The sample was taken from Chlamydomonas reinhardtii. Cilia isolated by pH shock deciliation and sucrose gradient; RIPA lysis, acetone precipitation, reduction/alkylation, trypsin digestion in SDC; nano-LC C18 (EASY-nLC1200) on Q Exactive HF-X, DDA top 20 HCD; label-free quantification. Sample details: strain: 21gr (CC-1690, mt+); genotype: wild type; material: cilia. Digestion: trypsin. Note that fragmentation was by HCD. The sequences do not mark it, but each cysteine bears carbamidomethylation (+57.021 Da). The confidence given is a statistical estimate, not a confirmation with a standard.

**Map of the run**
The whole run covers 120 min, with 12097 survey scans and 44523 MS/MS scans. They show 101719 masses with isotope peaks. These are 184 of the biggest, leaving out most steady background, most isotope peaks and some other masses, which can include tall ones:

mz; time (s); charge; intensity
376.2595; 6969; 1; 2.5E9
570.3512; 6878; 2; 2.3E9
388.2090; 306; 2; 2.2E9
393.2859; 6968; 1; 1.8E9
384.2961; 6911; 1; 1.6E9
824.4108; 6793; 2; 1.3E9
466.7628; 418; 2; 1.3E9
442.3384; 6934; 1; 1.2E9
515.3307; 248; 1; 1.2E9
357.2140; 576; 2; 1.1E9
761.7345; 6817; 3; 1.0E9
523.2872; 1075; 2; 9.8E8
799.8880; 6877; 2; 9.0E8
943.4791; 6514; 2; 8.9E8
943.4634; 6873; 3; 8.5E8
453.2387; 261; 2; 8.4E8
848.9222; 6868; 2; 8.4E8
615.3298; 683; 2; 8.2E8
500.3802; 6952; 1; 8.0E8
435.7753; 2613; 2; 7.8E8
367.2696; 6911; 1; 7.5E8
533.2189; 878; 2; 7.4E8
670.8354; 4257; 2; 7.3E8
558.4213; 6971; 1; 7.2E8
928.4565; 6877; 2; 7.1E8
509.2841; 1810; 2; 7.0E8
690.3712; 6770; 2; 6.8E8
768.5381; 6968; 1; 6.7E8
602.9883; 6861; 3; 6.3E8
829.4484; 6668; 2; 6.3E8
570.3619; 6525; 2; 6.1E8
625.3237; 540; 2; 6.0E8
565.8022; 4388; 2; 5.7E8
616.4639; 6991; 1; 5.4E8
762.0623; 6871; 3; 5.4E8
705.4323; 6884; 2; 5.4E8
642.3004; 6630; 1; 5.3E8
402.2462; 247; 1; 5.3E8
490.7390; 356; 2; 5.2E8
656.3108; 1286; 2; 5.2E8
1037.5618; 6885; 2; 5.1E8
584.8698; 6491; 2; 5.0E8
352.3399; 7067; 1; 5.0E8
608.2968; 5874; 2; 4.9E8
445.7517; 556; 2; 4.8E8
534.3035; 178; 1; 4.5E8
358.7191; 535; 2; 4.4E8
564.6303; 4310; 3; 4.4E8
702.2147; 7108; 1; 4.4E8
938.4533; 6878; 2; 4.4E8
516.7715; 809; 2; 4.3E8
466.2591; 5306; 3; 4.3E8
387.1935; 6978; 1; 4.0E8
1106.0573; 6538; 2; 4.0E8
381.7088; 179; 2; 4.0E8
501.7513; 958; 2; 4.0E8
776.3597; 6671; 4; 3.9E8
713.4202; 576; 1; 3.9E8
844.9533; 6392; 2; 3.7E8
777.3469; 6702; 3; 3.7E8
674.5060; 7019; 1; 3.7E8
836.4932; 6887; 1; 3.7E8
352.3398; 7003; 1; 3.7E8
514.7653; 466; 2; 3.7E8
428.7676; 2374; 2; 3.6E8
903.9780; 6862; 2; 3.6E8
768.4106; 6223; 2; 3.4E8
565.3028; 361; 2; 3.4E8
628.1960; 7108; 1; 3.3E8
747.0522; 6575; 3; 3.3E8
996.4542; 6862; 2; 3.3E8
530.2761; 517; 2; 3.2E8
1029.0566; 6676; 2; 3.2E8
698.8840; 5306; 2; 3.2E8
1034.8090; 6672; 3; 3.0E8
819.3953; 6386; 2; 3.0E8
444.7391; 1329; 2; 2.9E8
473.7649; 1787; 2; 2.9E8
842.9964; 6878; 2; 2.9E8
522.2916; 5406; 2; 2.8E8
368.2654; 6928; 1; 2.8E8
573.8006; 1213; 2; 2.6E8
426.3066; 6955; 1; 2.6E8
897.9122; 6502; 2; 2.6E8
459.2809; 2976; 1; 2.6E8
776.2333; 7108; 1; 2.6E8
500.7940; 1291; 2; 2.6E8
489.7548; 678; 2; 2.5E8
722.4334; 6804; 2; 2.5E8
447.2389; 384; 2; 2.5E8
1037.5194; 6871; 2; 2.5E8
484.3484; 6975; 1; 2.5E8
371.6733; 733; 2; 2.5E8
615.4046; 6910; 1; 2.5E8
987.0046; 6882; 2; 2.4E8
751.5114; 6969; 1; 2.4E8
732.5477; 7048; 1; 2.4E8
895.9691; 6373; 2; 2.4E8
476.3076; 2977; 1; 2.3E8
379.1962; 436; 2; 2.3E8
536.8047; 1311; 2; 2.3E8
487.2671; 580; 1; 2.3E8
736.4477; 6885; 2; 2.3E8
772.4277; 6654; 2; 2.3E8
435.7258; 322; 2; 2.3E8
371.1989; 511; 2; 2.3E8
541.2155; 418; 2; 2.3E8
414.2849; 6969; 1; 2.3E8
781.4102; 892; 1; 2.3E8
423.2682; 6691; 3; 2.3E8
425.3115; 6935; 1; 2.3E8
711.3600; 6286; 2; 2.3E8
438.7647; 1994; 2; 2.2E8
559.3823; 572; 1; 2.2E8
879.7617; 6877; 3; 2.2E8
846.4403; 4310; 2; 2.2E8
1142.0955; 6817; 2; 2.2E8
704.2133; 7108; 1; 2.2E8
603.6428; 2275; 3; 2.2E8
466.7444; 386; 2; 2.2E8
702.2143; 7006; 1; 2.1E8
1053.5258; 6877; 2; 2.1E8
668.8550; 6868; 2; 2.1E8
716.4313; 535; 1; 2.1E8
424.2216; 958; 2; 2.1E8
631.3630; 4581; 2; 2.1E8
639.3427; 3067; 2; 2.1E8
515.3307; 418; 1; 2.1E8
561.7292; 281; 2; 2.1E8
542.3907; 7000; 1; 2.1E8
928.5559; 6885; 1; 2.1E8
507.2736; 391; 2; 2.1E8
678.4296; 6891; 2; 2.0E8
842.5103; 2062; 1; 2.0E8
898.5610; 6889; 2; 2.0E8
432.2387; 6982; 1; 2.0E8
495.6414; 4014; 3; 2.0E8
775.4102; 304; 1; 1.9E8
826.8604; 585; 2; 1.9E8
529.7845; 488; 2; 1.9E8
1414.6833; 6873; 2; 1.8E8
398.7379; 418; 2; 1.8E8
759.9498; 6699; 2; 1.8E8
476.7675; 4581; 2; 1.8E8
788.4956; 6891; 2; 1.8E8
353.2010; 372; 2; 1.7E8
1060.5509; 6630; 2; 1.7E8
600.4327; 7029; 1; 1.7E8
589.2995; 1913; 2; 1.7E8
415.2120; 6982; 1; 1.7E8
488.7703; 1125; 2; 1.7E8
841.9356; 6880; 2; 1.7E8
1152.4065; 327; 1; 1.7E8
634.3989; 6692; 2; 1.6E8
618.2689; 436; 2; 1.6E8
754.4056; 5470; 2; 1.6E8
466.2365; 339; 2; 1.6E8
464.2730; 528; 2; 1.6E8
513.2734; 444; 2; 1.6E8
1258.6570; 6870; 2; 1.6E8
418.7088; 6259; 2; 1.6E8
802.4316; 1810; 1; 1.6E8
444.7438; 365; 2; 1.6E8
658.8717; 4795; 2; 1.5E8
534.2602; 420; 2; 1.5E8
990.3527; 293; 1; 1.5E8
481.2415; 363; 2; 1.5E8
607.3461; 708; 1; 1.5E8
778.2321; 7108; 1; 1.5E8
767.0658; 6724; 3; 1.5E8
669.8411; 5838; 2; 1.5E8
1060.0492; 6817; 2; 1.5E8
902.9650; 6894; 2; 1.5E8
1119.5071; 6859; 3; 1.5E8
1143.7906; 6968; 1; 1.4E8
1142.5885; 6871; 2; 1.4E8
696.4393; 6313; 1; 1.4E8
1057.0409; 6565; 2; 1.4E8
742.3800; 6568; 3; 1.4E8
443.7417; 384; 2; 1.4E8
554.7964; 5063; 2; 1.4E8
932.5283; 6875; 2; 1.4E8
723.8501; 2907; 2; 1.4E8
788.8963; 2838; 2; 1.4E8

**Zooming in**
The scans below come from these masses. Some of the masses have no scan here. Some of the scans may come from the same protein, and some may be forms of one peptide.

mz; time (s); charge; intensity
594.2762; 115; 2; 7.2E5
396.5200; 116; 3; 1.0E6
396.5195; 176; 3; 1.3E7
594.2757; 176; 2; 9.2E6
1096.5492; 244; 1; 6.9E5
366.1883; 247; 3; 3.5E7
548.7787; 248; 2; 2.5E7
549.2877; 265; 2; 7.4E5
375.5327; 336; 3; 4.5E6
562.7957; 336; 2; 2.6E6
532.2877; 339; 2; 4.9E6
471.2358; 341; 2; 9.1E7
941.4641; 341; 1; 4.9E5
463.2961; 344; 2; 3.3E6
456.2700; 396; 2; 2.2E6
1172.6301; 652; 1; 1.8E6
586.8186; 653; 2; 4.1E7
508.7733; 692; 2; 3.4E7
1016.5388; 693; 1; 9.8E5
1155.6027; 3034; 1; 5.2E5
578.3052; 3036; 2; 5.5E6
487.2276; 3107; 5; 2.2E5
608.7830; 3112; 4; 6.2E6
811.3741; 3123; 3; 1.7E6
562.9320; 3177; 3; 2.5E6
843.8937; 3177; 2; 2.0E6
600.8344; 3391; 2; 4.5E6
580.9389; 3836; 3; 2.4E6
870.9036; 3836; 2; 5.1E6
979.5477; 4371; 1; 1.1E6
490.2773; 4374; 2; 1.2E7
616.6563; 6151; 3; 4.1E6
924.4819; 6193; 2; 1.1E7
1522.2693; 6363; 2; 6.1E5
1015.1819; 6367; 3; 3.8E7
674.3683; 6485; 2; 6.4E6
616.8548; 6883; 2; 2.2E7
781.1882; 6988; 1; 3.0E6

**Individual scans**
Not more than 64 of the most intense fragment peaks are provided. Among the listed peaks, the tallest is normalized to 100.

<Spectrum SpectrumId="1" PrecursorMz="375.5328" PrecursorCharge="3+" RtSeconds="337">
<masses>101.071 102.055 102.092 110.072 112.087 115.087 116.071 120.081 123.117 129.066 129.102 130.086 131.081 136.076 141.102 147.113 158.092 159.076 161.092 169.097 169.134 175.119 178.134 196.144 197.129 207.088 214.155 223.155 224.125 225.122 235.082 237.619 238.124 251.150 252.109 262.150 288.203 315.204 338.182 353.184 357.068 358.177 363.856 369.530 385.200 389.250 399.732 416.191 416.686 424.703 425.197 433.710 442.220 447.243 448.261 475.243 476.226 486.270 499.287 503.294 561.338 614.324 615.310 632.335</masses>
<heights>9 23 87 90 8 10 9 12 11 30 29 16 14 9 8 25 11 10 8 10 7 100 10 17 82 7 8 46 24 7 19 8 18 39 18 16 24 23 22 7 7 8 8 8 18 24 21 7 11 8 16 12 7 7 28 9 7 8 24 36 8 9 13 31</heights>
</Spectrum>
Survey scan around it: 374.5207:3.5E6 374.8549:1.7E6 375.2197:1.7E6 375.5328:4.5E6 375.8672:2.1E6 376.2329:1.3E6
Fragment matches: 175.12 = y1 | 110.07 = Imm-H | 503.29 = y4 | 632.34 = y5 | 389.25 = y3 | 288.20 = y2 | 102.06 = Imm-E | 338.18 = b3-H2O | 238.12 = b4-H2O(2+) | 385.20 = y6(2+) | 615.31 = y5-NH3 | 433.71 = y7-NH3(2+) | 158.09 = y1-NH3 | 101.07 = a1 | 475.24 = b4-H2O | 614.32 = y5-H2O | 486.27 = y4-NH3 | 369.53 = prec-H2O(3+) | 214.16 = a2 | 112.09 = Imm-R-NH3 | 476.23 = b4-NH3 | 442.22 = y7(2+) | 225.12 = b2-NH3
Candidate sequences:
#1 QINHENTLR (99%)
Source protein: Uncharacterized protein (CHLRE_12g531800v5, A8IVW2)

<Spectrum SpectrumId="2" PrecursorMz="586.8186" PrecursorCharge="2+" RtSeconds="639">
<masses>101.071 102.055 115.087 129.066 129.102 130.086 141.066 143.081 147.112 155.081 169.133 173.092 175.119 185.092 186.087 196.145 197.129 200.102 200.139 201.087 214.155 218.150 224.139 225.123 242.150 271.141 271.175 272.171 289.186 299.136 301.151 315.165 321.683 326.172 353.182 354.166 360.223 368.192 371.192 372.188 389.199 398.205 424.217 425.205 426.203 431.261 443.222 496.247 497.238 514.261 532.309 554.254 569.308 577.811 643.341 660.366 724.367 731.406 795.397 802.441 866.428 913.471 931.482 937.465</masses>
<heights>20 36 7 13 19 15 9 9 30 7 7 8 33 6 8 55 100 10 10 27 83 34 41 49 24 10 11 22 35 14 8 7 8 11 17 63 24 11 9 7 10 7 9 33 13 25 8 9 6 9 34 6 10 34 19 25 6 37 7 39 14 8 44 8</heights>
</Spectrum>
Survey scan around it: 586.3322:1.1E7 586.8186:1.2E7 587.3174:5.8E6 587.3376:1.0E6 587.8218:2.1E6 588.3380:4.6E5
Fragment matches: 214.16 = a2 | 354.17 = b3-NH3 | 225.12 = b2-NH3 | 931.48 = y10 | 224.14 = b2-H2O | 802.44 = y9 | 731.41 = y8 | 102.06 = Imm-E | 289.19 = y3 | 577.81 = prec-H2O(2+) | 218.15 = y2 | 532.31 = y6 | 425.21 = b4-NH3 | 147.11 = y1 | 201.09 = int EA | 660.37 = y7 | 431.26 = y5 | 360.22 = y4 | 242.15 = b2 | 101.07 = a1 | 129.10 = y1-H2O | 643.34 = y7-NH3 | 353.18 = b3-H2O | 130.09 = y1-NH3 | 866.43 = b9-H2O | 271.18 = y3-H2O | 271.14 = int AAQ | 200.10 = int AQ | 200.14 = y2-H2O | 371.19 = b3 | 424.22 = b4-H2O | 143.08 = int AA | 301.15 = int AQT | 913.47 = y10-H2O | 321.68 = y7-H2O(2+) | 173.09 = int TA | 937.47 = b10-H2O | 795.40 = b8-H2O | 315.17 = int TAAA | 372.19 = int AAQT | 155.08 = int TA-H2O | 115.09 = int AA-CO | 724.37 = b7-H2O
Candidate sequences:
#1 QLEAAQTAAAAK (99%)
Source protein: Uncharacterized protein (CHLRE_12g531800v5, A8IVW2)

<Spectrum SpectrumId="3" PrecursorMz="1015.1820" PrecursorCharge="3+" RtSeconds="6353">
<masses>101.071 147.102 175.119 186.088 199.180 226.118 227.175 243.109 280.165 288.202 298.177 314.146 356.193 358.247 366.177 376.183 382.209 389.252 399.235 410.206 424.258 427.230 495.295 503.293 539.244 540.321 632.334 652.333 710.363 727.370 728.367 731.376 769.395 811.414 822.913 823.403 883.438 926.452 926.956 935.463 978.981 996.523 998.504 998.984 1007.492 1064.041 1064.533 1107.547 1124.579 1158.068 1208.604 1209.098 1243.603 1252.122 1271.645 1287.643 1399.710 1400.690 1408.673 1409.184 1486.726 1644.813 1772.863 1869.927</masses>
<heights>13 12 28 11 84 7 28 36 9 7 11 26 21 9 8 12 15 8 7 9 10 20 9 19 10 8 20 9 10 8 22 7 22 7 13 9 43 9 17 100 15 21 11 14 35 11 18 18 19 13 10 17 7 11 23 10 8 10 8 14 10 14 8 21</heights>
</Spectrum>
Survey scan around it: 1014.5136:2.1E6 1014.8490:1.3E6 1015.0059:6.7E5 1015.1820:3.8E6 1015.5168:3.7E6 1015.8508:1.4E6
Fragment matches: 935.46 = y17(2+) | 199.18 = a2 | 883.44 = y7 | 243.11 = int GGQ | 1007.49 = y19(2+) | 175.12 = y1 | 227.18 = b2 | 314.15 = int GGQA | 1271.65 = y10 | 769.40 = y6 | 356.19 = int QIN | 1869.93 = y17 | 996.52 = y8 | 632.33 = y5 | 1124.58 = y9 | 503.29 = y4 | 1107.55 = y21(2+) | 1209.10 = y23(2+) isotope | 926.96 = y17-NH3(2+) | 978.98 = y18(2+) | 1644.81 = y14 | 1409.18 = y28(2+) isotope | 998.98 = y19-NH3(2+) | 1158.07 = y22(2+) | 101.07 = Imm-Q | 822.91 = y14(2+) | 1064.04 = y20(2+) | 1252.12 = y24(2+) | 998.50 = y19-H2O(2+) | 186.09 = int GQ | 1486.73 = y12 | 1287.64 = y25(2+) | 1208.60 = y23(2+) | 926.45 = y17-H2O(2+) | 1399.71 = y11 | 1772.86 = y16 | 540.32 = b6 | 389.25 = y3 | 1408.67 = y28(2+) | 288.20 = y2 | 1243.60 = y24-NH3(2+) | 226.12 = int PGA
Candidate sequences:
#1 LIGGQASTTSLGSPGAGTSQFQINHENTLR isolated at M+1 (90%)
Source protein: Uncharacterized protein (CHLRE_12g531800v5, A8IVW2)

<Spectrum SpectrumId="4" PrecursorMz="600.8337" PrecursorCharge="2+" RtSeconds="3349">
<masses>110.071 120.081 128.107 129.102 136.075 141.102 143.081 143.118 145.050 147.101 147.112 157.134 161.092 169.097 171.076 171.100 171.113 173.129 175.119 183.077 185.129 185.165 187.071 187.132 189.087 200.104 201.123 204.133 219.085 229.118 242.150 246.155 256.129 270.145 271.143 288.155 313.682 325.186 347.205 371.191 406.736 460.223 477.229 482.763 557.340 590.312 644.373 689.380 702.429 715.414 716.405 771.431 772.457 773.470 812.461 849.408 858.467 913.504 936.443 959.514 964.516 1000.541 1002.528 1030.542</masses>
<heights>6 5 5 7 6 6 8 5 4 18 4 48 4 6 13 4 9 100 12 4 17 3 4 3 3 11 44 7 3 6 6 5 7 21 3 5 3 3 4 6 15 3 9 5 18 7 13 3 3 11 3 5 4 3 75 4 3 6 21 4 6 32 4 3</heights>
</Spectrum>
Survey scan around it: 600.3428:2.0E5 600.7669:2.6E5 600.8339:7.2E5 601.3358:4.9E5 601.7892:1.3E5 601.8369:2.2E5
Fragment matches: 173.13 = a2 | 812.46 = y8 | 201.12 = b2 | 1000.54 = y10 | 270.15 = b3-H2O | 557.34 = y5 | 406.74 = y8(2+) | 171.08 = int ST-H2O | 644.37 = y6 | 175.12 = y1 | 715.41 = y7 | 256.13 = int PAS | 169.10 = int PA | 371.19 = b4-H2O | 141.10 = int PA-CO | 913.50 = y9 | 288.16 = b3 | 246.16 = y2 | 347.21 = y3 | 161.09 = int ST-CO | 189.09 = int ST | 313.68 = y6-H2O(2+)
Candidate sequences:
#1 SISTPASPLTAR (99%)
Source protein: Uncharacterized protein (CHLRE_12g531800v5, A8IVW2)

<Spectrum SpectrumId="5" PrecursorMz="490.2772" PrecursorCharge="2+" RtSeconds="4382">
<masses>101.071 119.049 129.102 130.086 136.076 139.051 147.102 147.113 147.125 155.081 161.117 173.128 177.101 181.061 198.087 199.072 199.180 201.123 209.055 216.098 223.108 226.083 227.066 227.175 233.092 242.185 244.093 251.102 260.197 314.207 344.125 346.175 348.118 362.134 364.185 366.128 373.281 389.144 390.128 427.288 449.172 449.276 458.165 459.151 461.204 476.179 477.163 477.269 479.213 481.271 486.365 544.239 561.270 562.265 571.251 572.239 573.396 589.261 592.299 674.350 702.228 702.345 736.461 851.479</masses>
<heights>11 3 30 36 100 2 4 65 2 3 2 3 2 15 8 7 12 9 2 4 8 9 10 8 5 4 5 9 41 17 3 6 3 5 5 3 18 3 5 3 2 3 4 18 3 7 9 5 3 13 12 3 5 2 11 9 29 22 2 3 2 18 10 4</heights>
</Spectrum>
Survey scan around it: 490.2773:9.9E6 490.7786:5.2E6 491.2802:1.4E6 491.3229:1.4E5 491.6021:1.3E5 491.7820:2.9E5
Fragment matches: 136.08 = Imm-Y | 147.11 = y1 | 260.20 = y2 | 130.09 = y1-NH3 | 129.10 = y1-H2O | 573.40 = y5 | 589.26 = b5-H2O | 702.35 = b6-H2O | 373.28 = y3 | 314.21 = int SLL | 481.27 = prec-H2O(2+) | 486.37 = y4 | 199.18 = int LL-CO | 101.07 = a1 | 227.07 = b2-NH3 | 736.46 = y6 | 251.10 = int YS | 201.12 = int SL | 477.16 = b4-NH3 | 226.08 = b2-H2O | 223.11 = int YS-CO | 227.18 = int LL | 476.18 = b4-H2O | 346.18 = int YSL-H2O | 244.09 = b2 | 364.19 = int YSL | 390.13 = b3-NH3 | 477.27 = int YSLL | 233.09 = int YS-H2O | 242.19 = y2-H2O | 851.48 = y7 | 216.10 = a2 | 389.14 = b3-H2O | 366.13 = int DYS | 348.12 = int DYS-H2O | 173.13 = int SL-CO | 427.29 = int SLLI | 479.21 = int DYSL
Candidate sequences:
#1 QDYSLLIK (99%)
Source protein: Uncharacterized protein (CHLRE_12g531800v5, A8IVW2)

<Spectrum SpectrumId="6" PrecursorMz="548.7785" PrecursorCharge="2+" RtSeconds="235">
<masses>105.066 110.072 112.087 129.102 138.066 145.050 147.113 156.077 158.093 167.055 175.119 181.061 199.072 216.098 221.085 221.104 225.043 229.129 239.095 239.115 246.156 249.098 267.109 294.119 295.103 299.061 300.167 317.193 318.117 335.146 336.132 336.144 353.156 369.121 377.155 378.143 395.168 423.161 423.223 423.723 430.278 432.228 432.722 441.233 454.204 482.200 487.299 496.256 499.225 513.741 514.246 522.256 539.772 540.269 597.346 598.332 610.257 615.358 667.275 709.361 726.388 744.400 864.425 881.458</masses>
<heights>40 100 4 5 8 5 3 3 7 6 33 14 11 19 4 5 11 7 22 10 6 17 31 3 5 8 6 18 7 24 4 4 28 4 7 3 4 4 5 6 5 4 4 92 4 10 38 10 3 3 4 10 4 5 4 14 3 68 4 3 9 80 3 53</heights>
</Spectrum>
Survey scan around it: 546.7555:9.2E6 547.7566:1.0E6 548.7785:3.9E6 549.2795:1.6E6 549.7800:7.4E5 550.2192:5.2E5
Fragment matches: 110.07 = Imm-H | 441.23 = y8(2+) | 744.40 = y7 | 615.36 = y6 | 881.46 = y8 | 487.30 = y5 | 175.12 = y1 | 267.11 = int HE | 353.16 = b3 | 335.15 = b3-H2O | 216.10 = b2 | 317.19 = y3 | 249.10 = int HE-H2O | 598.33 = y6-NH3 | 199.07 = b2-NH3 | 496.26 = y9-H2O(2+) | 482.20 = b4 | 239.12 = int HE-CO | 726.39 = y7-H2O | 158.09 = y1-NH3 | 377.16 = int QHE-H2O | 229.13 = y2-NH3 | 246.16 = y2 | 300.17 = y3-NH3 | 540.27 = prec-NH3(2+) | 430.28 = y4 | 395.17 = int QHE | 539.77 = prec-H2O(2+) | 112.09 = Imm-R-NH3 | 454.20 = a4 | 432.72 = y8-NH3(2+) | 667.28 = b6 | 336.13 = b3-NH3 | 432.23 = y8-H2O(2+) | 610.26 = b5 | 864.43 = y8-NH3
Candidate sequences:
#1 SQHEQGIAAR (99%)
Source protein: Uncharacterized protein (CHLRE_12g531800v5, A8IVW2)

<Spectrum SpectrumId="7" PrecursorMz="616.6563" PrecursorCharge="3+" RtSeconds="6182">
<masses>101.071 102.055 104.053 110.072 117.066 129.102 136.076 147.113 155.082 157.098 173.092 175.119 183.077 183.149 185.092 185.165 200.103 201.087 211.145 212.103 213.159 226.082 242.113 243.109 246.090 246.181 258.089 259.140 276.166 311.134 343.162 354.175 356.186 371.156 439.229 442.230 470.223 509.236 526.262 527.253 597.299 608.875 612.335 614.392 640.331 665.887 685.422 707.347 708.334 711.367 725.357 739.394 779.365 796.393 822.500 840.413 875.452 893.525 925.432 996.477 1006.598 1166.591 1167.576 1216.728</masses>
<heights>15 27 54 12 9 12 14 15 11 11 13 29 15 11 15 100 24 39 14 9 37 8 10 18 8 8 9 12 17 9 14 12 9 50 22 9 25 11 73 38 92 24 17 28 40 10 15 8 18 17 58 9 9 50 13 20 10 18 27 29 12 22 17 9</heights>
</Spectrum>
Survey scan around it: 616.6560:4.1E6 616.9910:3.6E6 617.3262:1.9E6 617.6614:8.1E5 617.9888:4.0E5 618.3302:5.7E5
Fragment matches: 185.17 = a2 | 597.30 = y5 | 526.26 = y4 | 725.36 = y6 | 371.16 = int PSGE | 796.39 = y7 | 201.09 = int AE | 213.16 = b2 | 996.48 = y9 | 175.12 = y1 | 102.06 = Imm-E | 925.43 = y8 | 470.22 = int PSGEV | 200.10 = int AQ | 439.23 = y3 | 708.33 = y6-NH3 | 276.17 = y2 | 185.09 = int PS | 183.08 = int AE-H2O | 101.07 = Imm-Q | 343.16 = int GEVG | 136.08 = Imm-Y | 211.15 = int LP | 173.09 = int AE-CO | 129.10 = int VG-CO | 354.18 = y6-H2O(2+) | 259.14 = y2-NH3 | 157.10 = int VG | 509.24 = y4-NH3 | 183.15 = int LP-CO | 242.11 = int PSG | 779.37 = y7-NH3 | 739.39 = b8 | 707.35 = y6-H2O
Candidate sequences:
#1 VLPSGEVGLAEAQASYTR (99%)
Source protein: Uncharacterized protein (CHLRE_12g531800v5, A8IVW2)

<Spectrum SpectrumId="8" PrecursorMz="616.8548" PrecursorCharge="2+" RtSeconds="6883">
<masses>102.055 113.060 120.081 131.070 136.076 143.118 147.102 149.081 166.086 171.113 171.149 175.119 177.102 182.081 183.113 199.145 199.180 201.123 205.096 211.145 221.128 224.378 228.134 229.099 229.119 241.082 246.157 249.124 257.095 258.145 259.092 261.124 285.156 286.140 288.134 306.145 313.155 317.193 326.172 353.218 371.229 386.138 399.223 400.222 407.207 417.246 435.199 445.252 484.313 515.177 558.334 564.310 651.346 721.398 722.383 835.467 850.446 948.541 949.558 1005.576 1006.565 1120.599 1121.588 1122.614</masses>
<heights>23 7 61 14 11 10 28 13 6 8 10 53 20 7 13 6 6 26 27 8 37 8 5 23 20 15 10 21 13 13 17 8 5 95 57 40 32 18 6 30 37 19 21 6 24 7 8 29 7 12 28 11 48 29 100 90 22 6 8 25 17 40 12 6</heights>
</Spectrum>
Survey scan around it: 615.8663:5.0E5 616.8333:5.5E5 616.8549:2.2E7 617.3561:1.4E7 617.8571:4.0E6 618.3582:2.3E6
Fragment matches: 722.38 = y6 | 835.47 = y7 | 120.08 = Imm-F | 288.13 = int ASF-H2O | 175.12 = y1 | 651.35 = y5 | 306.15 = int ASF | 1005.58 = y9 | 102.06 = Imm-E | 564.31 = y4 | 417.25 = y3 | 948.54 = y8 | 400.22 = y3-NH3 | 285.16 = b3 | 228.13 = b2
Candidate sequences:
#1 LNGLLASFLER (99%)
Source protein: Uncharacterized protein (CHLRE_12g531800v5, A8IVW2)

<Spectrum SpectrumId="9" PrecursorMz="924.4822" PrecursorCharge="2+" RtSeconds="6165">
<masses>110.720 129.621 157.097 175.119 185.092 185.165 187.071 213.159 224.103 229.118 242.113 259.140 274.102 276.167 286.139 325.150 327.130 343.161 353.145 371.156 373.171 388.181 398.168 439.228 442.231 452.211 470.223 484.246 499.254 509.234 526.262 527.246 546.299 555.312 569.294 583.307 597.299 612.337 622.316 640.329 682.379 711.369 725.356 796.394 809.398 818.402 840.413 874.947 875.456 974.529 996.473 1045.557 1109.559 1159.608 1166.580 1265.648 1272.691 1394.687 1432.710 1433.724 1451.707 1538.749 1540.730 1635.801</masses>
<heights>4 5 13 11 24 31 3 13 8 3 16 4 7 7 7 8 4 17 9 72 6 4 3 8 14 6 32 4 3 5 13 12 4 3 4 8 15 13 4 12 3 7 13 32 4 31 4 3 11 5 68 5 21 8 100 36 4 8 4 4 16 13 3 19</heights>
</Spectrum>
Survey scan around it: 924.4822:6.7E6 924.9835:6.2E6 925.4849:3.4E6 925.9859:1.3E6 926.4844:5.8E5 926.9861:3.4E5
Same neutral mass as scan 7, at another charge and at about the same time. Shared peaks include scan 7's y1, y2, y3, y4, y5, y6, y7 and y9.
Fragment matches: 1166.58 = y11 | 371.16 = int PSGE | 996.47 = y9 | 1265.65 = y12 | 796.39 = y7 | 470.22 = int PSGEV | 818.40 = y16(2+) | 185.17 = a2 | 185.09 = int PS | 1109.56 = y10 | 1635.80 = y16 | 343.16 = int GEVG | 242.11 = int PSG | 1451.71 = y14 | 597.30 = y5 | 526.26 = y4 | 725.36 = y6 | 157.10 = int VG | 213.16 = b2 | 1538.75 = y15 | 527.25 = int PSGEVG | 175.12 = y1 | 224.10 = int PSG-H2O | 583.31 = b6 | 439.23 = y3 | 1394.69 = y13 | 274.10 = int SGE | 276.17 = y2 | 286.14 = int GEV | 373.17 = int SGEV | 509.23 = y4-NH3 | 259.14 = y2-NH3 | 809.40 = y16-H2O(2+) | 874.95 = y17(2+) | 555.31 = a6 | 229.12 = int EV | 187.07 = int GE | 682.38 = b7
Candidate sequences:
#1 VLPSGEVGLAEAQASYTR (99%)
Source protein: Uncharacterized protein (CHLRE_12g531800v5, A8IVW2)

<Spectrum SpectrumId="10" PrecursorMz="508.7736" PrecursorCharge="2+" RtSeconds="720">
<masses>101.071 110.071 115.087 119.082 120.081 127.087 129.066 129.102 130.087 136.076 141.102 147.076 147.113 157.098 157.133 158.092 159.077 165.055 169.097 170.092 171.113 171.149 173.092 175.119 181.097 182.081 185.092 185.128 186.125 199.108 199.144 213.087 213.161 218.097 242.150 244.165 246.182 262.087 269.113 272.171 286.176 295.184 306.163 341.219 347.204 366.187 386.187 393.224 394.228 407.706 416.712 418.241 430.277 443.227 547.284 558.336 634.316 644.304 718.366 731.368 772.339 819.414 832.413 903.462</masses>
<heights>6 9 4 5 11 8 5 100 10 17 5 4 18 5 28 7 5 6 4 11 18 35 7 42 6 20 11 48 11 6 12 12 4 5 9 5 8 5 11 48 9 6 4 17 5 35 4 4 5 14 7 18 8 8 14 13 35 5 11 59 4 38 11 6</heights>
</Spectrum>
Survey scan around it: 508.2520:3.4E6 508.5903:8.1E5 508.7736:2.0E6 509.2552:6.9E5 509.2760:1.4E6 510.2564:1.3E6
Fragment matches: 731.37 = y7 | 185.13 = b2 | 175.12 = y1 | 366.19 = y7(2+) | 634.32 = y6 | 157.13 = a2 | 418.24 = y4 | 547.28 = y5 | 407.71 = y8-H2O(2+) | 832.41 = y8 | 286.18 = b3 | 443.23 = y9-H2O(2+) | 158.09 = y1-NH3 | 416.71 = y8(2+) | 347.20 = y3
Candidate sequences:
#1 LATPSEATAR (99%)
Source protein: Uncharacterized protein (CHLRE_12g531800v5, A8IVW2)

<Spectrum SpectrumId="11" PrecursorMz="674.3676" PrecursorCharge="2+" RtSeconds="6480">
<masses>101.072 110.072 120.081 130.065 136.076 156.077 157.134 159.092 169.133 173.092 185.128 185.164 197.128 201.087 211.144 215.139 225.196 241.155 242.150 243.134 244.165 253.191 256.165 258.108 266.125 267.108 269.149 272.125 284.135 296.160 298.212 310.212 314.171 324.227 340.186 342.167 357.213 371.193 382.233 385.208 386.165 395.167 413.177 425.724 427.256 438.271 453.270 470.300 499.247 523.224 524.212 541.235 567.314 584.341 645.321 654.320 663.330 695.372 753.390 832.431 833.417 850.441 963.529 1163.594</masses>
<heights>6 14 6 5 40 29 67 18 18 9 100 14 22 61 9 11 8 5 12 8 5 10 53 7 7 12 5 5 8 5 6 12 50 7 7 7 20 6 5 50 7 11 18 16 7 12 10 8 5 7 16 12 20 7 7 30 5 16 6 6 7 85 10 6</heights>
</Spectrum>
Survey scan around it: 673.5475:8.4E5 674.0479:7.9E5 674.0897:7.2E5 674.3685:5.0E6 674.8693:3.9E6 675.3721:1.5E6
Fragment matches: 185.13 = b2 | 850.44 = y7 | 157.13 = a2 | 201.09 = int AE | 256.17 = b3 | 314.17 = int LAE | 385.21 = b4 | 654.32 = y5 | 156.08 = y1 | 197.13 = int PV | 357.21 = a4 | 567.31 = int PVLQE | 413.18 = y3 | 169.13 = int PV-CO | 695.37 = int PVLQEQ | 425.72 = y7(2+) | 524.21 = y4-NH3 | 110.07 = Imm-H | 310.21 = int LPV | 267.11 = y2-NH3 | 438.27 = int PVLQ | 541.24 = y4 | 242.15 = int LQ | 395.17 = y3-H2O | 215.14 = int EL-CO | 963.53 = y8 | 173.09 = int AE-CO | 211.14 = int LP | 243.13 = int EL | 284.14 = y2 | 833.42 = y7-NH3 | 523.22 = y4-H2O | 266.13 = y2-H2O | 386.17 = int QEQ | 258.11 = int QE | 427.26 = int LAEL | 340.19 = int ELP | 1163.59 = y10 | 371.19 = int LQE | 753.39 = y6 | 101.07 = Imm-Q | 832.43 = y7-H2O | 296.16 = int LAE-H2O | 499.25 = int LQEQ
Candidate sequences:
#1 ALAELPVLQEQH (99%)
Source protein: Uncharacterized protein (CHLRE_12g531800v5, A8IVW2)

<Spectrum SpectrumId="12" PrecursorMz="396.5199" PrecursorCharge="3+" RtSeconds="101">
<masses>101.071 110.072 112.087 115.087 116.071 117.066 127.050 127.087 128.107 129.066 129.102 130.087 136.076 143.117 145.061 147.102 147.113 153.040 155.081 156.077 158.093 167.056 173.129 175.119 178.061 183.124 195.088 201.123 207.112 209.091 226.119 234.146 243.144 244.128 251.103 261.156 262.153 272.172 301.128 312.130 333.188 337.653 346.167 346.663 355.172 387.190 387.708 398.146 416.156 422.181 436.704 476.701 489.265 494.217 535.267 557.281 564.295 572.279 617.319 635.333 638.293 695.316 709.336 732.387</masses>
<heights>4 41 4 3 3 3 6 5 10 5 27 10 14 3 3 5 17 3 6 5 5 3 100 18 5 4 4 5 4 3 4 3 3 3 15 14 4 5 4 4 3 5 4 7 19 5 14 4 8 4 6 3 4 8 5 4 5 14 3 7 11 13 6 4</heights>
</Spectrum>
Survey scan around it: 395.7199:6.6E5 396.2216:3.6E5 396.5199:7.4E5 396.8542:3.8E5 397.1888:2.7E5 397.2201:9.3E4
Fragment matches: 173.13 = a2 | 110.07 = Imm-H | 129.10 = y1-H2O | 355.17 = y6(2+) | 147.11 = y1 | 136.08 = Imm-Y | 572.28 = y5 | 261.16 = y2 | 130.09 = y1-NH3 | 494.22 = y8(2+) | 416.16 = int DYH | 346.66 = y6-NH3(2+) | 436.70 = y7(2+) | 709.34 = y6 | 201.12 = b2 | 301.13 = int YH | 346.17 = y6-H2O(2+) | 312.13 = int HSS | 244.13 = y2-NH3 | 243.14 = y2-H2O
Candidate sequences:
#1 SIDYHSSHNK (99%)
Source protein: Uncharacterized protein (CHLRE_12g531800v5, A8IVW2)

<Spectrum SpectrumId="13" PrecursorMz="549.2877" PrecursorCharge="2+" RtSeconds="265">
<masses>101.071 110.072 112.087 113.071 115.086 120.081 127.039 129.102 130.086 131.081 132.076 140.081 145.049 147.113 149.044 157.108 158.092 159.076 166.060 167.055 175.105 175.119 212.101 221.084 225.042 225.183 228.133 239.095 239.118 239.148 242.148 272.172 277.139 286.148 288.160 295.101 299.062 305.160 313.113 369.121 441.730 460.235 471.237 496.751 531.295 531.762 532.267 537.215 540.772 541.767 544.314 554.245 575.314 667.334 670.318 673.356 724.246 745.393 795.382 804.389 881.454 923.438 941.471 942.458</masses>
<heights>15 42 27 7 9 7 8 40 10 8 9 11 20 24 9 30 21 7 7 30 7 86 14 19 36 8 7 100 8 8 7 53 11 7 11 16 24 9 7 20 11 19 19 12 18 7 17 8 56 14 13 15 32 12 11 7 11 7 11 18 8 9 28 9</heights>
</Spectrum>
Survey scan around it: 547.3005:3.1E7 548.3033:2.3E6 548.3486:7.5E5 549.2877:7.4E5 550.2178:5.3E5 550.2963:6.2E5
Fragment matches: 175.12 = y1 | 540.77 = prec-NH3(2+) | 110.07 = Imm-H | 157.11 = y1-H2O | 941.47 = y7 | 112.09 = Imm-R-NH3 | 158.09 = y1-NH3 | 471.24 = y7(2+) | 804.39 = y6 | 101.07 = Imm-Q | 554.25 = b4 | 544.31 = y4 | 667.33 = b5 | 795.38 = b6 | 277.14 = b2-NH3 | 923.44 = b7 | 537.22 = b4-NH3 | 286.15 = y2-NH3 | 673.36 = y5
Candidate sequences:
#1 RHMELQQR (99%)
Source protein: Uncharacterized protein (CHLRE_12g531800v5, A8IVW2)

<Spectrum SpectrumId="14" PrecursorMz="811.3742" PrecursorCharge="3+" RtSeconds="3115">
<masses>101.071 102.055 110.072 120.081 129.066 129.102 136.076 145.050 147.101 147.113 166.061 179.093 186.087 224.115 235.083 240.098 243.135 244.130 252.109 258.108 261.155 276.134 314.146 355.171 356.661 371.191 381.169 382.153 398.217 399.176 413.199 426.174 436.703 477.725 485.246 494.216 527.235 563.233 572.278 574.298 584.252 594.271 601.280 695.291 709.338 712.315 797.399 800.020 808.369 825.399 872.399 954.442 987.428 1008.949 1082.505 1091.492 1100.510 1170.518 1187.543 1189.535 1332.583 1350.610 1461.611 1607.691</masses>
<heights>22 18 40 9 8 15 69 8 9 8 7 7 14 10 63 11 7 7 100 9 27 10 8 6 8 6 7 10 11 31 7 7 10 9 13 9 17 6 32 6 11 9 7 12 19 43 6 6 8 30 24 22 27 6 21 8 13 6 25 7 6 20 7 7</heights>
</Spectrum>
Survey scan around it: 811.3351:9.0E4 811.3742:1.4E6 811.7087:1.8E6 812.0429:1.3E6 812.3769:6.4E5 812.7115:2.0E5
Relative to scan 12, the neutral mass is about 1244.56 Da heavier. Recurring here: scan 12's y1, y2, y5, y6, y6(2+), y7(2+) and y8(2+).
Fragment matches: 252.11 = b2 | 136.08 = Imm-Y | 235.08 = b2-NH3 | 712.32 = b6 | 110.07 = Imm-H | 572.28 = y5 | 399.18 = b3 | 825.40 = b7 | 987.43 = y8 | 261.16 = y2 | 1187.54 = y10 | 872.40 = y7 | 101.07 = Imm-Q | 954.44 = b8 | 1082.51 = b9 | 1350.61 = y11 | 709.34 = y6 | 102.06 = Imm-E | 527.24 = b4 | 129.10 = y1-H2O | 186.09 = int QG | 1100.51 = y9 | 485.25 = y4 | 695.29 = b6-NH3 | 398.22 = y3 | 584.25 = b5 | 240.10 = int EQ-H2O | 224.12 = a2 | 436.70 = y7(2+) | 276.13 = int FQ | 382.15 = b3-NH3 | 477.73 = b8(2+) | 494.22 = y8(2+) | 594.27 = y10(2+) | 258.11 = int EQ | 120.08 = Imm-F | 356.66 = b6(2+) | 147.11 = y1 | 808.37 = b7-NH3 | 314.15 = int QGQ | 381.17 = b3-H2O | 413.20 = b7(2+) | 426.17 = int SSHN | 244.13 = y2-NH3 | 243.14 = int IE | 1607.69 = y13 | 371.19 = int QIE | 1170.52 = y10-NH3 | 1008.95 = b17-H2O(2+) | 1332.58 = b11 | 355.17 = y6(2+) | 797.40 = a7
Candidate sequences:
#1 NHFQGQIEQYSIDYHSSHNK (99%)
Source protein: Uncharacterized protein (CHLRE_12g531800v5, A8IVW2)

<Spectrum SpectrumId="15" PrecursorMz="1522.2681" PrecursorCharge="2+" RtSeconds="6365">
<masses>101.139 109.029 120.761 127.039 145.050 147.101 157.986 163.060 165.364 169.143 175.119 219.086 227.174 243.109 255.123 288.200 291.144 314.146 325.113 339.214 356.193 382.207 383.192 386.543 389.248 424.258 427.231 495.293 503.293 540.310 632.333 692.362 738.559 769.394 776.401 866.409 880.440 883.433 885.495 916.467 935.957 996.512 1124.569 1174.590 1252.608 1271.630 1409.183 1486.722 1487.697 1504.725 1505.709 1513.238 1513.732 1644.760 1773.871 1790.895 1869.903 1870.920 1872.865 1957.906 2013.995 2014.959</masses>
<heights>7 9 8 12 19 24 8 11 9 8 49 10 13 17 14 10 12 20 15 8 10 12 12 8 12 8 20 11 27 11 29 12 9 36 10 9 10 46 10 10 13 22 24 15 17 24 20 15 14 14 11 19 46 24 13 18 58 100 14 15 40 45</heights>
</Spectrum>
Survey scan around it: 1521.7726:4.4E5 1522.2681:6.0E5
Fragment matches: 1870.92 = y17 | 175.12 = y1 | 1513.73 = prec-NH3(2+) | 883.43 = y7 | 2014.96 = y19 | 769.39 = y6 | 632.33 = y5 | 503.29 = y4 | 1271.63 = y10 | 1124.57 = y9 | 996.51 = y8 | 314.15 = int GGQA | 1409.18 = y28(2+) | 1513.24 = prec-H2O(2+) | 243.11 = int GGQ | 1252.61 = y24(2+) | 1957.91 = y18 | 1487.70 = y12 | 935.96 = y17(2+) | 227.17 = b2 | 1773.87 = y16 | 389.25 = y3 | 540.31 = b6 | 288.20 = y2 | 916.47 = b10 | 356.19 = int QIN | 866.41 = y7-NH3
Candidate sequences:
#1 LIGGQASTTSLGSPGAGTSQ(deam)FQINHENTLR (40%)
#2 LIGGQASTTSLGSPGAGTSQFQINHENTLR isolated at M+1 (35%)
Deamidation and a 13C precursor both add about 1 Da.
Source protein: Uncharacterized protein (CHLRE_12g531800v5, A8IVW2), if the peptide is right

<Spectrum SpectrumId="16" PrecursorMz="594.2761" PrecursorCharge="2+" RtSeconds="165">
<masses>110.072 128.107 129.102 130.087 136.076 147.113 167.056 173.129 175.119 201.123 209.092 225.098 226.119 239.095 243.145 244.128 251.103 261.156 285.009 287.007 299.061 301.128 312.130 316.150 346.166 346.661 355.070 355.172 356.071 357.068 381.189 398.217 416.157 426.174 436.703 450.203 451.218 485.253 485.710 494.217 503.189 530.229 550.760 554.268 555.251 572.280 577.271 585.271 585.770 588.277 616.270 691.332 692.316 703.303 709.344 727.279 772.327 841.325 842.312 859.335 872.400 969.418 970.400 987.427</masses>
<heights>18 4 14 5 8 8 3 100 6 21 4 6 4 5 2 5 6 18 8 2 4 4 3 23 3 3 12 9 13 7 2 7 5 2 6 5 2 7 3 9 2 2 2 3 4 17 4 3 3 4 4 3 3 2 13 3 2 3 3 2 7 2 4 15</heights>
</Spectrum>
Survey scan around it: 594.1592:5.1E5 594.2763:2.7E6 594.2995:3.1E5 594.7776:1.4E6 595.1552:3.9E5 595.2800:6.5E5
The same neutral mass as scan 12, in a different charge state. Recurring here: scan 12's b2, y1, y2, y5, y6, y6(2+), y7(2+) and y8(2+).
Fragment matches: 173.13 = a2 | 316.15 = b3 | 201.12 = b2 | 110.07 = Imm-H | 261.16 = y2 | 572.28 = y5 | 987.43 = y8 | 129.10 = y1-H2O | 709.34 = y6 | 355.17 = y6(2+) | 494.22 = y8(2+) | 147.11 = y1 | 136.08 = Imm-Y | 485.25 = y4 | 398.22 = y3 | 872.40 = y7 | 436.70 = y7(2+) | 225.10 = int HS | 130.09 = y1-NH3 | 244.13 = y2-NH3 | 416.16 = int DYH | 588.28 = a5 | 301.13 = int YH | 970.40 = y8-NH3 | 616.27 = b5 | 555.25 = y5-NH3 | 312.13 = int HSS | 346.17 = y6-H2O(2+) | 346.66 = y6-NH3(2+) | 554.27 = y5-H2O | 585.77 = prec-H2O(2+) isotope | 691.33 = y6-H2O | 692.32 = y6-NH3 | 585.27 = prec-H2O(2+) | 485.71 = y8-NH3(2+) | 381.19 = y3-NH3 | 426.17 = int SSHN | 772.33 = b7-H2O | 703.30 = b6 | 969.42 = y8-H2O | 550.76 = y9(2+) | 243.15 = y2-H2O | 503.19 = int DYHS
Candidate sequences:
#1 SIDYHSSHNK (99%)
Source protein: Uncharacterized protein (CHLRE_12g531800v5, A8IVW2)

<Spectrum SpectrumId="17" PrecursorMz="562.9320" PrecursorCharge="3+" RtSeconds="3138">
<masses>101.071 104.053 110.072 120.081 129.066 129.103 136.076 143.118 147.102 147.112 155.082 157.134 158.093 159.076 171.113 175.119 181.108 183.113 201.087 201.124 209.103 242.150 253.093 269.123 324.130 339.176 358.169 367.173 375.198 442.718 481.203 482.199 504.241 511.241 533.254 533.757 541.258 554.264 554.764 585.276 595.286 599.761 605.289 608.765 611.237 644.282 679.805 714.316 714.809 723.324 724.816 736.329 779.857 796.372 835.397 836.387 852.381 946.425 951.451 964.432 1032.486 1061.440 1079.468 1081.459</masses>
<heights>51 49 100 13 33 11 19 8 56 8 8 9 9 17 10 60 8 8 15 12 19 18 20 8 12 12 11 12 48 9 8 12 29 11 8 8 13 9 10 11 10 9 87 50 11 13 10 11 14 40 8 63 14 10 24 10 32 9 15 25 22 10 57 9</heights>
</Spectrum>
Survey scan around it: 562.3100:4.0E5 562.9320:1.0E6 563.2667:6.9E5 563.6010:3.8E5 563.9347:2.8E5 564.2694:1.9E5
Fragment matches: 110.07 = Imm-H | 605.29 = y5 | 736.33 = y6 | 175.12 = y1 | 1079.47 = y9 | 101.07 = a2 | 608.77 = y10(2+) | 104.05 = Imm-M | 375.20 = y3 | 723.32 = y13(2+) | 129.07 = b2 | 852.38 = b9 | 504.24 = y4 | 964.43 = y8 | 835.40 = y7 | 253.09 = int HD | 209.10 = int AH | 242.15 = b3 | 159.08 = int SA | 201.09 = int EA | 951.45 = b10 | 714.81 = y13-NH3(2+) | 779.86 = y14(2+) | 644.28 = y11(2+) | 324.13 = int AHD | 367.17 = int SAAH | 201.12 = int LS | 714.32 = y13-H2O(2+) | 358.17 = y3-NH3 | 679.81 = y12(2+) | 158.09 = y1-NH3 | 946.43 = y8-H2O | 599.76 = y10-H2O(2+) | 183.11 = int LS-H2O | 481.20 = int HDEV | 181.11 = int AH-CO
Candidate sequences:
#1 GALSAAHDEVMTEAER (99%)
Source protein: Uncharacterized protein (CHLRE_12g531800v5, A8IVW2)

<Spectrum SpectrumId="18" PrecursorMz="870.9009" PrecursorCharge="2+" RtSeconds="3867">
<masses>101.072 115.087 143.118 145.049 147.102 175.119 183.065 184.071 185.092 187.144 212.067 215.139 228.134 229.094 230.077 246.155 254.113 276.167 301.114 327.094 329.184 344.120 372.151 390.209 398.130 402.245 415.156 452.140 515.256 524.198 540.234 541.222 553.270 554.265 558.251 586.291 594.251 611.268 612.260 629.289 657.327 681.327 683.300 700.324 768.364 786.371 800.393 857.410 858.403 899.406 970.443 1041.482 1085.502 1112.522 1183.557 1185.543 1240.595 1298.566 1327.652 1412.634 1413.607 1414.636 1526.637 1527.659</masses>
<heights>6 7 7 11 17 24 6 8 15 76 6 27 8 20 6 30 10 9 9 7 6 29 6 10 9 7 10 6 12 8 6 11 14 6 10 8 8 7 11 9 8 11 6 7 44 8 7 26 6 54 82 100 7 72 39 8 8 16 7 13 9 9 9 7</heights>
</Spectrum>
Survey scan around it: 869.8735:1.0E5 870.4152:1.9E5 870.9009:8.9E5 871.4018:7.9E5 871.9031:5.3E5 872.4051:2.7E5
Fragment matches: 1041.48 = y9 | 970.44 = y8 | 187.14 = a2 | 1112.52 = y10 | 899.41 = y7 | 768.36 = y6 | 1183.56 = y11 | 344.12 = int NND | 215.14 = b2 | 175.12 = y1 | 229.09 = int NN | 1298.57 = y12 | 553.27 = y4 | 1412.63 = y13 | 681.33 = y5 | 541.22 = b5-NH3 | 612.26 = b6-NH3 | 558.25 = b5 | 390.21 = y3 | 415.16 = int NNDA | 301.11 = int NDA | 629.29 = b6 | 276.17 = y2 | 228.13 = int LN | 611.27 = b6-H2O | 700.32 = b7 | 329.18 = b3 | 230.08 = int ND | 540.23 = b5-H2O | 372.15 = int NDAA | 101.07 = Imm-Q | 683.30 = b7-NH3
Candidate sequences:
#1 TLNNDAAAAMSQYNTR (99%)
Source protein: Uncharacterized protein (CHLRE_12g531800v5, A8IVW2)

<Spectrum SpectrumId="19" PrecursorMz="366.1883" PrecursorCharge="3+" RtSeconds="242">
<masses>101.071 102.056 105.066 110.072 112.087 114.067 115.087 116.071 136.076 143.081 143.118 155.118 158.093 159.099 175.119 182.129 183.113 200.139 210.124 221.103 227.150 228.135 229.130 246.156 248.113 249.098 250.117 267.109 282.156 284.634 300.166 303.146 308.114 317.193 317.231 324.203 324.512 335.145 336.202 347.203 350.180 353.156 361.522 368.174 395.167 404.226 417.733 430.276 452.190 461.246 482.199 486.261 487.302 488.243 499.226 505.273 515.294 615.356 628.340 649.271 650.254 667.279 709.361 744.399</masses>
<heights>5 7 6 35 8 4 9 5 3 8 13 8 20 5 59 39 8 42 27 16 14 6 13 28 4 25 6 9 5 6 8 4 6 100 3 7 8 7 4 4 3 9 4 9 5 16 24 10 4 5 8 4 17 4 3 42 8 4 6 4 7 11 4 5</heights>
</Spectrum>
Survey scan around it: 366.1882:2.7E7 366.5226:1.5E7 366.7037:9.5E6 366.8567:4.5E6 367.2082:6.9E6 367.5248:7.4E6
Same neutral mass as scan 6, at another charge and at about the same time. Shared peaks include scan 6's b6, y1, y2, y3, y4, y5, y6 and y7.
Fragment matches: 317.19 = y3 | 175.12 = y1 | 110.07 = Imm-H | 246.16 = y2 | 249.10 = int HE-H2O | 158.09 = y1-NH3 | 487.30 = y5 | 229.13 = y2-NH3 | 667.28 = b6 | 430.28 = y4 | 115.09 = int AA-CO | 267.11 = int HE | 353.16 = b3 | 300.17 = y3-NH3 | 112.09 = Imm-R-NH3 | 482.20 = b4 | 143.08 = int AA | 335.15 = b3-H2O | 102.06 = Imm-E | 650.25 = b6-NH3 | 159.10 = y3(2+) | 395.17 = int QHE | 101.07 = Imm-Q | 744.40 = y7 | 615.36 = y6 | 649.27 = b6-H2O | 452.19 = int HEQG
Candidate sequences:
#1 SQHEQGIAAR (99%)
Source protein: Uncharacterized protein (CHLRE_12g531800v5, A8IVW2)

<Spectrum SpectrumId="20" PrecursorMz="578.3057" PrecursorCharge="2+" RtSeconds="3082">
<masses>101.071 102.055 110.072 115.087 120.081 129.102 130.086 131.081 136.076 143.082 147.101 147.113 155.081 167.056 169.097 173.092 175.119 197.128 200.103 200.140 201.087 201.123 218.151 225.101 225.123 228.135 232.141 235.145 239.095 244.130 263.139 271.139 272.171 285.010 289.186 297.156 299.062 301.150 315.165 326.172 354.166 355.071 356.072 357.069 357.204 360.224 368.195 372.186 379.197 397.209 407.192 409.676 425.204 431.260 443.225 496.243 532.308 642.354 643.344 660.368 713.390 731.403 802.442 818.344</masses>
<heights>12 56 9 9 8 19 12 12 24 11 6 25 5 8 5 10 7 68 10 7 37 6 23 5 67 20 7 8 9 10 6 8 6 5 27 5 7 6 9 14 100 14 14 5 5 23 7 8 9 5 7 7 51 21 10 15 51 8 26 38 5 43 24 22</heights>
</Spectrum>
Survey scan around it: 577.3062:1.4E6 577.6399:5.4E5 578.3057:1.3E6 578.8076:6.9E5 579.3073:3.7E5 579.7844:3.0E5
Compared with scan 2, the neutral mass is about 17.03 Da lighter. Recurring here: scan 2's y2, y3, y4, y5, y6, y7, y8 and y9. Moved by the same mass: that scan's b2 to 225.12, b3 to 354.17.
Fragment matches: 354.17 = b3 | 197.13 = a2 | 225.12 = b2 | 102.06 = Imm-E | 425.20 = b4 | 532.31 = y6 | 731.40 = y8 | 660.37 = y7 | 201.09 = int EA | 289.19 = y3 | 643.34 = y7-NH3 | 147.11 = y1 | 802.44 = y9 | 218.15 = y2 | 360.22 = y4 | 431.26 = y5 | 129.10 = y1-H2O | 496.24 = b5 | 326.17 = a3 | 101.07 = Imm-Q | 130.09 = y1-NH3 | 143.08 = int AA | 200.10 = int AQ | 173.09 = int TA | 244.13 = int TAA | 115.09 = int AA-CO | 315.17 = int TAAA | 372.19 = int AAQT | 642.35 = y7-H2O | 271.14 = int AAQ | 200.14 = y2-H2O | 407.19 = b4-H2O | 301.15 = int AQT | 201.12 = y2-NH3 | 713.39 = y8-H2O | 155.08 = int TA-H2O | 397.21 = a4 | 357.20 = y8-H2O(2+)
Candidate sequences:
#1 (pyro)-QLEAAQTAAAAK (99%)
Source protein: Uncharacterized protein (CHLRE_12g531800v5, A8IVW2)

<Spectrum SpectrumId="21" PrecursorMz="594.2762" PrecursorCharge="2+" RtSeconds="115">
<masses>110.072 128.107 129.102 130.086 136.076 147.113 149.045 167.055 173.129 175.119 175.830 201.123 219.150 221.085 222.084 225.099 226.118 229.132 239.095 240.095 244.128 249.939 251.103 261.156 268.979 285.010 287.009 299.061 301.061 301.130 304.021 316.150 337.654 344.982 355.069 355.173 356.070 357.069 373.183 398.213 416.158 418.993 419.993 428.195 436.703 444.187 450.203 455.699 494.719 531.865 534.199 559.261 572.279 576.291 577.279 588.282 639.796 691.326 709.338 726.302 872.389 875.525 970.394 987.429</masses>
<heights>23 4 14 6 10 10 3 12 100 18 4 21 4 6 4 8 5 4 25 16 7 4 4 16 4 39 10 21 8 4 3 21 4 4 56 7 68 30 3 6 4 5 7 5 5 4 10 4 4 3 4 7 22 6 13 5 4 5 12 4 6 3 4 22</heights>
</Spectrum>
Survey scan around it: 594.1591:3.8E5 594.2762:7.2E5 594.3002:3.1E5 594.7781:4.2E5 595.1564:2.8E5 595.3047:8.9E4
Same neutral mass as scan 12, at another charge and at about the same time. The peaks in common include scan 12's b2, y1, y2, y5, y6, y6(2+) and y7(2+).
Fragment matches: 173.13 = a2 | 110.07 = Imm-H | 572.28 = y5 | 987.43 = y8 | 316.15 = b3 | 201.12 = b2 | 261.16 = y2 | 129.10 = y1-H2O | 709.34 = y6 | 147.11 = y1 | 136.08 = Imm-Y | 244.13 = y2-NH3 | 355.17 = y6(2+) | 398.21 = y3 | 130.09 = y1-NH3 | 428.20 = y7-NH3(2+) | 436.70 = y7(2+) | 691.33 = y6-H2O | 416.16 = int DYH | 970.39 = y8-NH3
Candidate sequences:
#1 SIDYHSSHNK (99%)
Source protein: Uncharacterized protein (CHLRE_12g531800v5, A8IVW2)

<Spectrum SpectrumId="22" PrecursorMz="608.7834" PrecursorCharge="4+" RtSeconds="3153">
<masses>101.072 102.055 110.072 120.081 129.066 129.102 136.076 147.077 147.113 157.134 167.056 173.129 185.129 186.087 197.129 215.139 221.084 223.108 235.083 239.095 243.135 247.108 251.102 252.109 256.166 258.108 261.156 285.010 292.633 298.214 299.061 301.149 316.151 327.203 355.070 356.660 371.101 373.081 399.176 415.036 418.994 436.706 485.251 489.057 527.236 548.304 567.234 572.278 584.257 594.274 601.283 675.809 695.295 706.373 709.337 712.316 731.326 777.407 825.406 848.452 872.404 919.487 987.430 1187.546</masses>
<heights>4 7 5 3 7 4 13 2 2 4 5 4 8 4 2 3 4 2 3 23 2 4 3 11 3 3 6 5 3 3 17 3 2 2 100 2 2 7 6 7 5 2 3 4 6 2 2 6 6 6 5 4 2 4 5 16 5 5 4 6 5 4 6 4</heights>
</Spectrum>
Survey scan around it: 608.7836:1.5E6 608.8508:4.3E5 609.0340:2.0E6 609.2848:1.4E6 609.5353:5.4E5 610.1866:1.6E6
The same neutral mass as scan 14, at another charge. Recurring here: scan 14's y4, y5, y6, y7, y7(2+), y8, y10 and y10(2+).
Fragment matches: 712.32 = b6 | 136.08 = Imm-Y | 252.11 = b2 | 102.06 = Imm-E | 399.18 = b3 | 527.24 = b4 | 584.26 = b5 | 572.28 = y5 | 987.43 = y8 | 594.27 = y10(2+) | 261.16 = y2 | 110.07 = Imm-H | 731.33 = y12-NH3(2+) | 709.34 = y6 | 872.40 = y7 | 675.81 = y11(2+) | 101.07 = Imm-Q | 1187.55 = y10 | 129.10 = y1-H2O | 825.41 = b7 | 292.63 = b5(2+) | 235.08 = b2-NH3 | 485.25 = y4 | 120.08 = Imm-F | 567.23 = b5-NH3 | 147.11 = y1 | 356.66 = b6(2+) | 695.30 = b6-NH3 | 316.15 = int SID | 436.71 = y7(2+)
Candidate sequences:
#1 NHFQGQIEQYSIDYHSSHNK (99%)
Source protein: Uncharacterized protein (CHLRE_12g531800v5, A8IVW2)

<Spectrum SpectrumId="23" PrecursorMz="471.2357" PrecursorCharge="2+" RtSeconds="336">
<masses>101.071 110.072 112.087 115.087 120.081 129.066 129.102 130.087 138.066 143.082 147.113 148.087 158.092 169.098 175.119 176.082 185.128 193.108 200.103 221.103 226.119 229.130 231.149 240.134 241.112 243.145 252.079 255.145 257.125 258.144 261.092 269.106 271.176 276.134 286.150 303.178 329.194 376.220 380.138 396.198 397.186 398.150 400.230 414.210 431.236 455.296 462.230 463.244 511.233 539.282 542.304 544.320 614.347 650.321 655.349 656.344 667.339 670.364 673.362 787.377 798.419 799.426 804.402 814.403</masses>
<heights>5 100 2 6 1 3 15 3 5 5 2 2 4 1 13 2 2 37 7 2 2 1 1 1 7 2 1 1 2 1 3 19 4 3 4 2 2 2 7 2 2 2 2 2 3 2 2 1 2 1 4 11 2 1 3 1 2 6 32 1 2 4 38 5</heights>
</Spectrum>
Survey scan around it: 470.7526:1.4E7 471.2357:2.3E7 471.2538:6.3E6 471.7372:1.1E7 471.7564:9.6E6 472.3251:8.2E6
Compared with scan 13, this peptide measures about 156.10 Da lighter. Shared peaks include scan 13's y1, y4, y5 and y6. Shifted by that mass: scan 13's b4 to 398.15 (b3 here), b5 to 511.23 (b4 here).
Fragment matches: 110.07 = Imm-H | 804.40 = y6 | 673.36 = y5 | 269.11 = b2 | 175.12 = y1 | 544.32 = y4 | 241.11 = a2 | 380.14 = b3-H2O | 101.07 = Imm-Q | 286.15 = y2-NH3 | 158.09 = y1-NH3 | 655.35 = y5-H2O | 261.09 = int ME | 431.24 = y3 | 257.13 = int QQ | 398.15 = b3 | 112.09 = Imm-R-NH3 | 414.21 = y3-NH3 | 511.23 = b4 | 462.23 = prec-H2O(2+) | 303.18 = y2 | 229.13 = int QQ-CO | 787.38 = y6-NH3
Candidate sequences:
#1 HMELQQR (99%)
Source protein: Uncharacterized protein (CHLRE_12g531800v5, A8IVW2)
Another precursor seems to contribute: AAGAGAAAAGPR (2+, m/z 470.75): 143.08 = b2 | 200.10 = b3 | 329.19 = y3 | 400.23 = y4 | 542.30 = y6 | 670.36 = y8 | 798.42 = y10

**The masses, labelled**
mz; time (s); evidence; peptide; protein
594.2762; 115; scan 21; SIDYHSSHNK; Uncharacterized protein (A8IVW2)
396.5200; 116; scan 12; SIDYHSSHNK; Uncharacterized protein (A8IVW2)
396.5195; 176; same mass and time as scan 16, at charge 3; SIDYHSSHNK; Uncharacterized protein (A8IVW2)
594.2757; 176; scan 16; SIDYHSSHNK; Uncharacterized protein (A8IVW2)
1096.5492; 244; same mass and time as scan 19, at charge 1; SQHEQGIAAR; Uncharacterized protein (A8IVW2)
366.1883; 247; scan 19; SQHEQGIAAR; Uncharacterized protein (A8IVW2)
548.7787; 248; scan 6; SQHEQGIAAR; Uncharacterized protein (A8IVW2)
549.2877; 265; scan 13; RHMELQQR; Uncharacterized protein (A8IVW2)
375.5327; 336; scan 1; QINHENTLR; Uncharacterized protein (A8IVW2)
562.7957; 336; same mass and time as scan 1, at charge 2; QINHENTLR; Uncharacterized protein (A8IVW2)
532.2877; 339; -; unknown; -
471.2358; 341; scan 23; HMELQQR; Uncharacterized protein (A8IVW2)
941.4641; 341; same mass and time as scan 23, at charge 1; HMELQQR; Uncharacterized protein (A8IVW2)
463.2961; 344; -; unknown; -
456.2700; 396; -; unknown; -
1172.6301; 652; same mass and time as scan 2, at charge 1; QLEAAQTAAAAK; Uncharacterized protein (A8IVW2)
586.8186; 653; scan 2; QLEAAQTAAAAK; Uncharacterized protein (A8IVW2)
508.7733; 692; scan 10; LATPSEATAR; Uncharacterized protein (A8IVW2)
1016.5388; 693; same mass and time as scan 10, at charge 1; LATPSEATAR; Uncharacterized protein (A8IVW2)
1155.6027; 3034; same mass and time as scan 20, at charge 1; (pyro)-QLEAAQTAAAAK; Uncharacterized protein (A8IVW2)
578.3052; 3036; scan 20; (pyro)-QLEAAQTAAAAK; Uncharacterized protein (A8IVW2)
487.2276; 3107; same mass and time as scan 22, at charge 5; NHFQGQIEQYSIDYHSSHNK; Uncharacterized protein (A8IVW2)
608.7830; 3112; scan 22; NHFQGQIEQYSIDYHSSHNK; Uncharacterized protein (A8IVW2)
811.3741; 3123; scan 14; NHFQGQIEQYSIDYHSSHNK; Uncharacterized protein (A8IVW2)
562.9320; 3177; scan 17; GALSAAHDEVMTEAER; Uncharacterized protein (A8IVW2)
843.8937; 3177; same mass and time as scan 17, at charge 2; GALSAAHDEVMTEAER; Uncharacterized protein (A8IVW2)
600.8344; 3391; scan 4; SISTPASPLTAR; Uncharacterized protein (A8IVW2)
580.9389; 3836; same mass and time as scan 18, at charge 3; TLNNDAAAAMSQYNTR; Uncharacterized protein (A8IVW2)
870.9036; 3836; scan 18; TLNNDAAAAMSQYNTR; Uncharacterized protein (A8IVW2)
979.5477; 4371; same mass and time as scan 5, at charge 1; QDYSLLIK; Uncharacterized protein (A8IVW2)
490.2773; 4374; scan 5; QDYSLLIK; Uncharacterized protein (A8IVW2)
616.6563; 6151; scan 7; VLPSGEVGLAEAQASYTR; Uncharacterized protein (A8IVW2)
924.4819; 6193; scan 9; VLPSGEVGLAEAQASYTR; Uncharacterized protein (A8IVW2)
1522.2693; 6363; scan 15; LIGGQASTTSLGSPGAGTSQ(deam)FQINHENTLR (only a guess); Uncharacterized protein (A8IVW2), if the peptide is right
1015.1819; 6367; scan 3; LIGGQASTTSLGSPGAGTSQFQINHENTLR isolated at M+1; Uncharacterized protein (A8IVW2)
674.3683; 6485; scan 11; ALAELPVLQEQH; Uncharacterized protein (A8IVW2)
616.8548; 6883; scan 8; LNGLLASFLER; Uncharacterized protein (A8IVW2)
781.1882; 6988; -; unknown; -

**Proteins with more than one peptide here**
- Scans 1, 2, 3, 4, 5, 6, 7, 8, 9, 10, 11, 12, 13, 14, 16, 17, 18, 19, 20, 21, 22 and 23: 16 peptides of Uncharacterized protein (CHLRE_12g531800v5, A8IVW2). These scans cover residues 14-43, 47-78, 105-112, 117-124, 195-210, 223-244, 264-273, 318-333 and 337-377 of its 507 residues. Scan 15 may belong here too.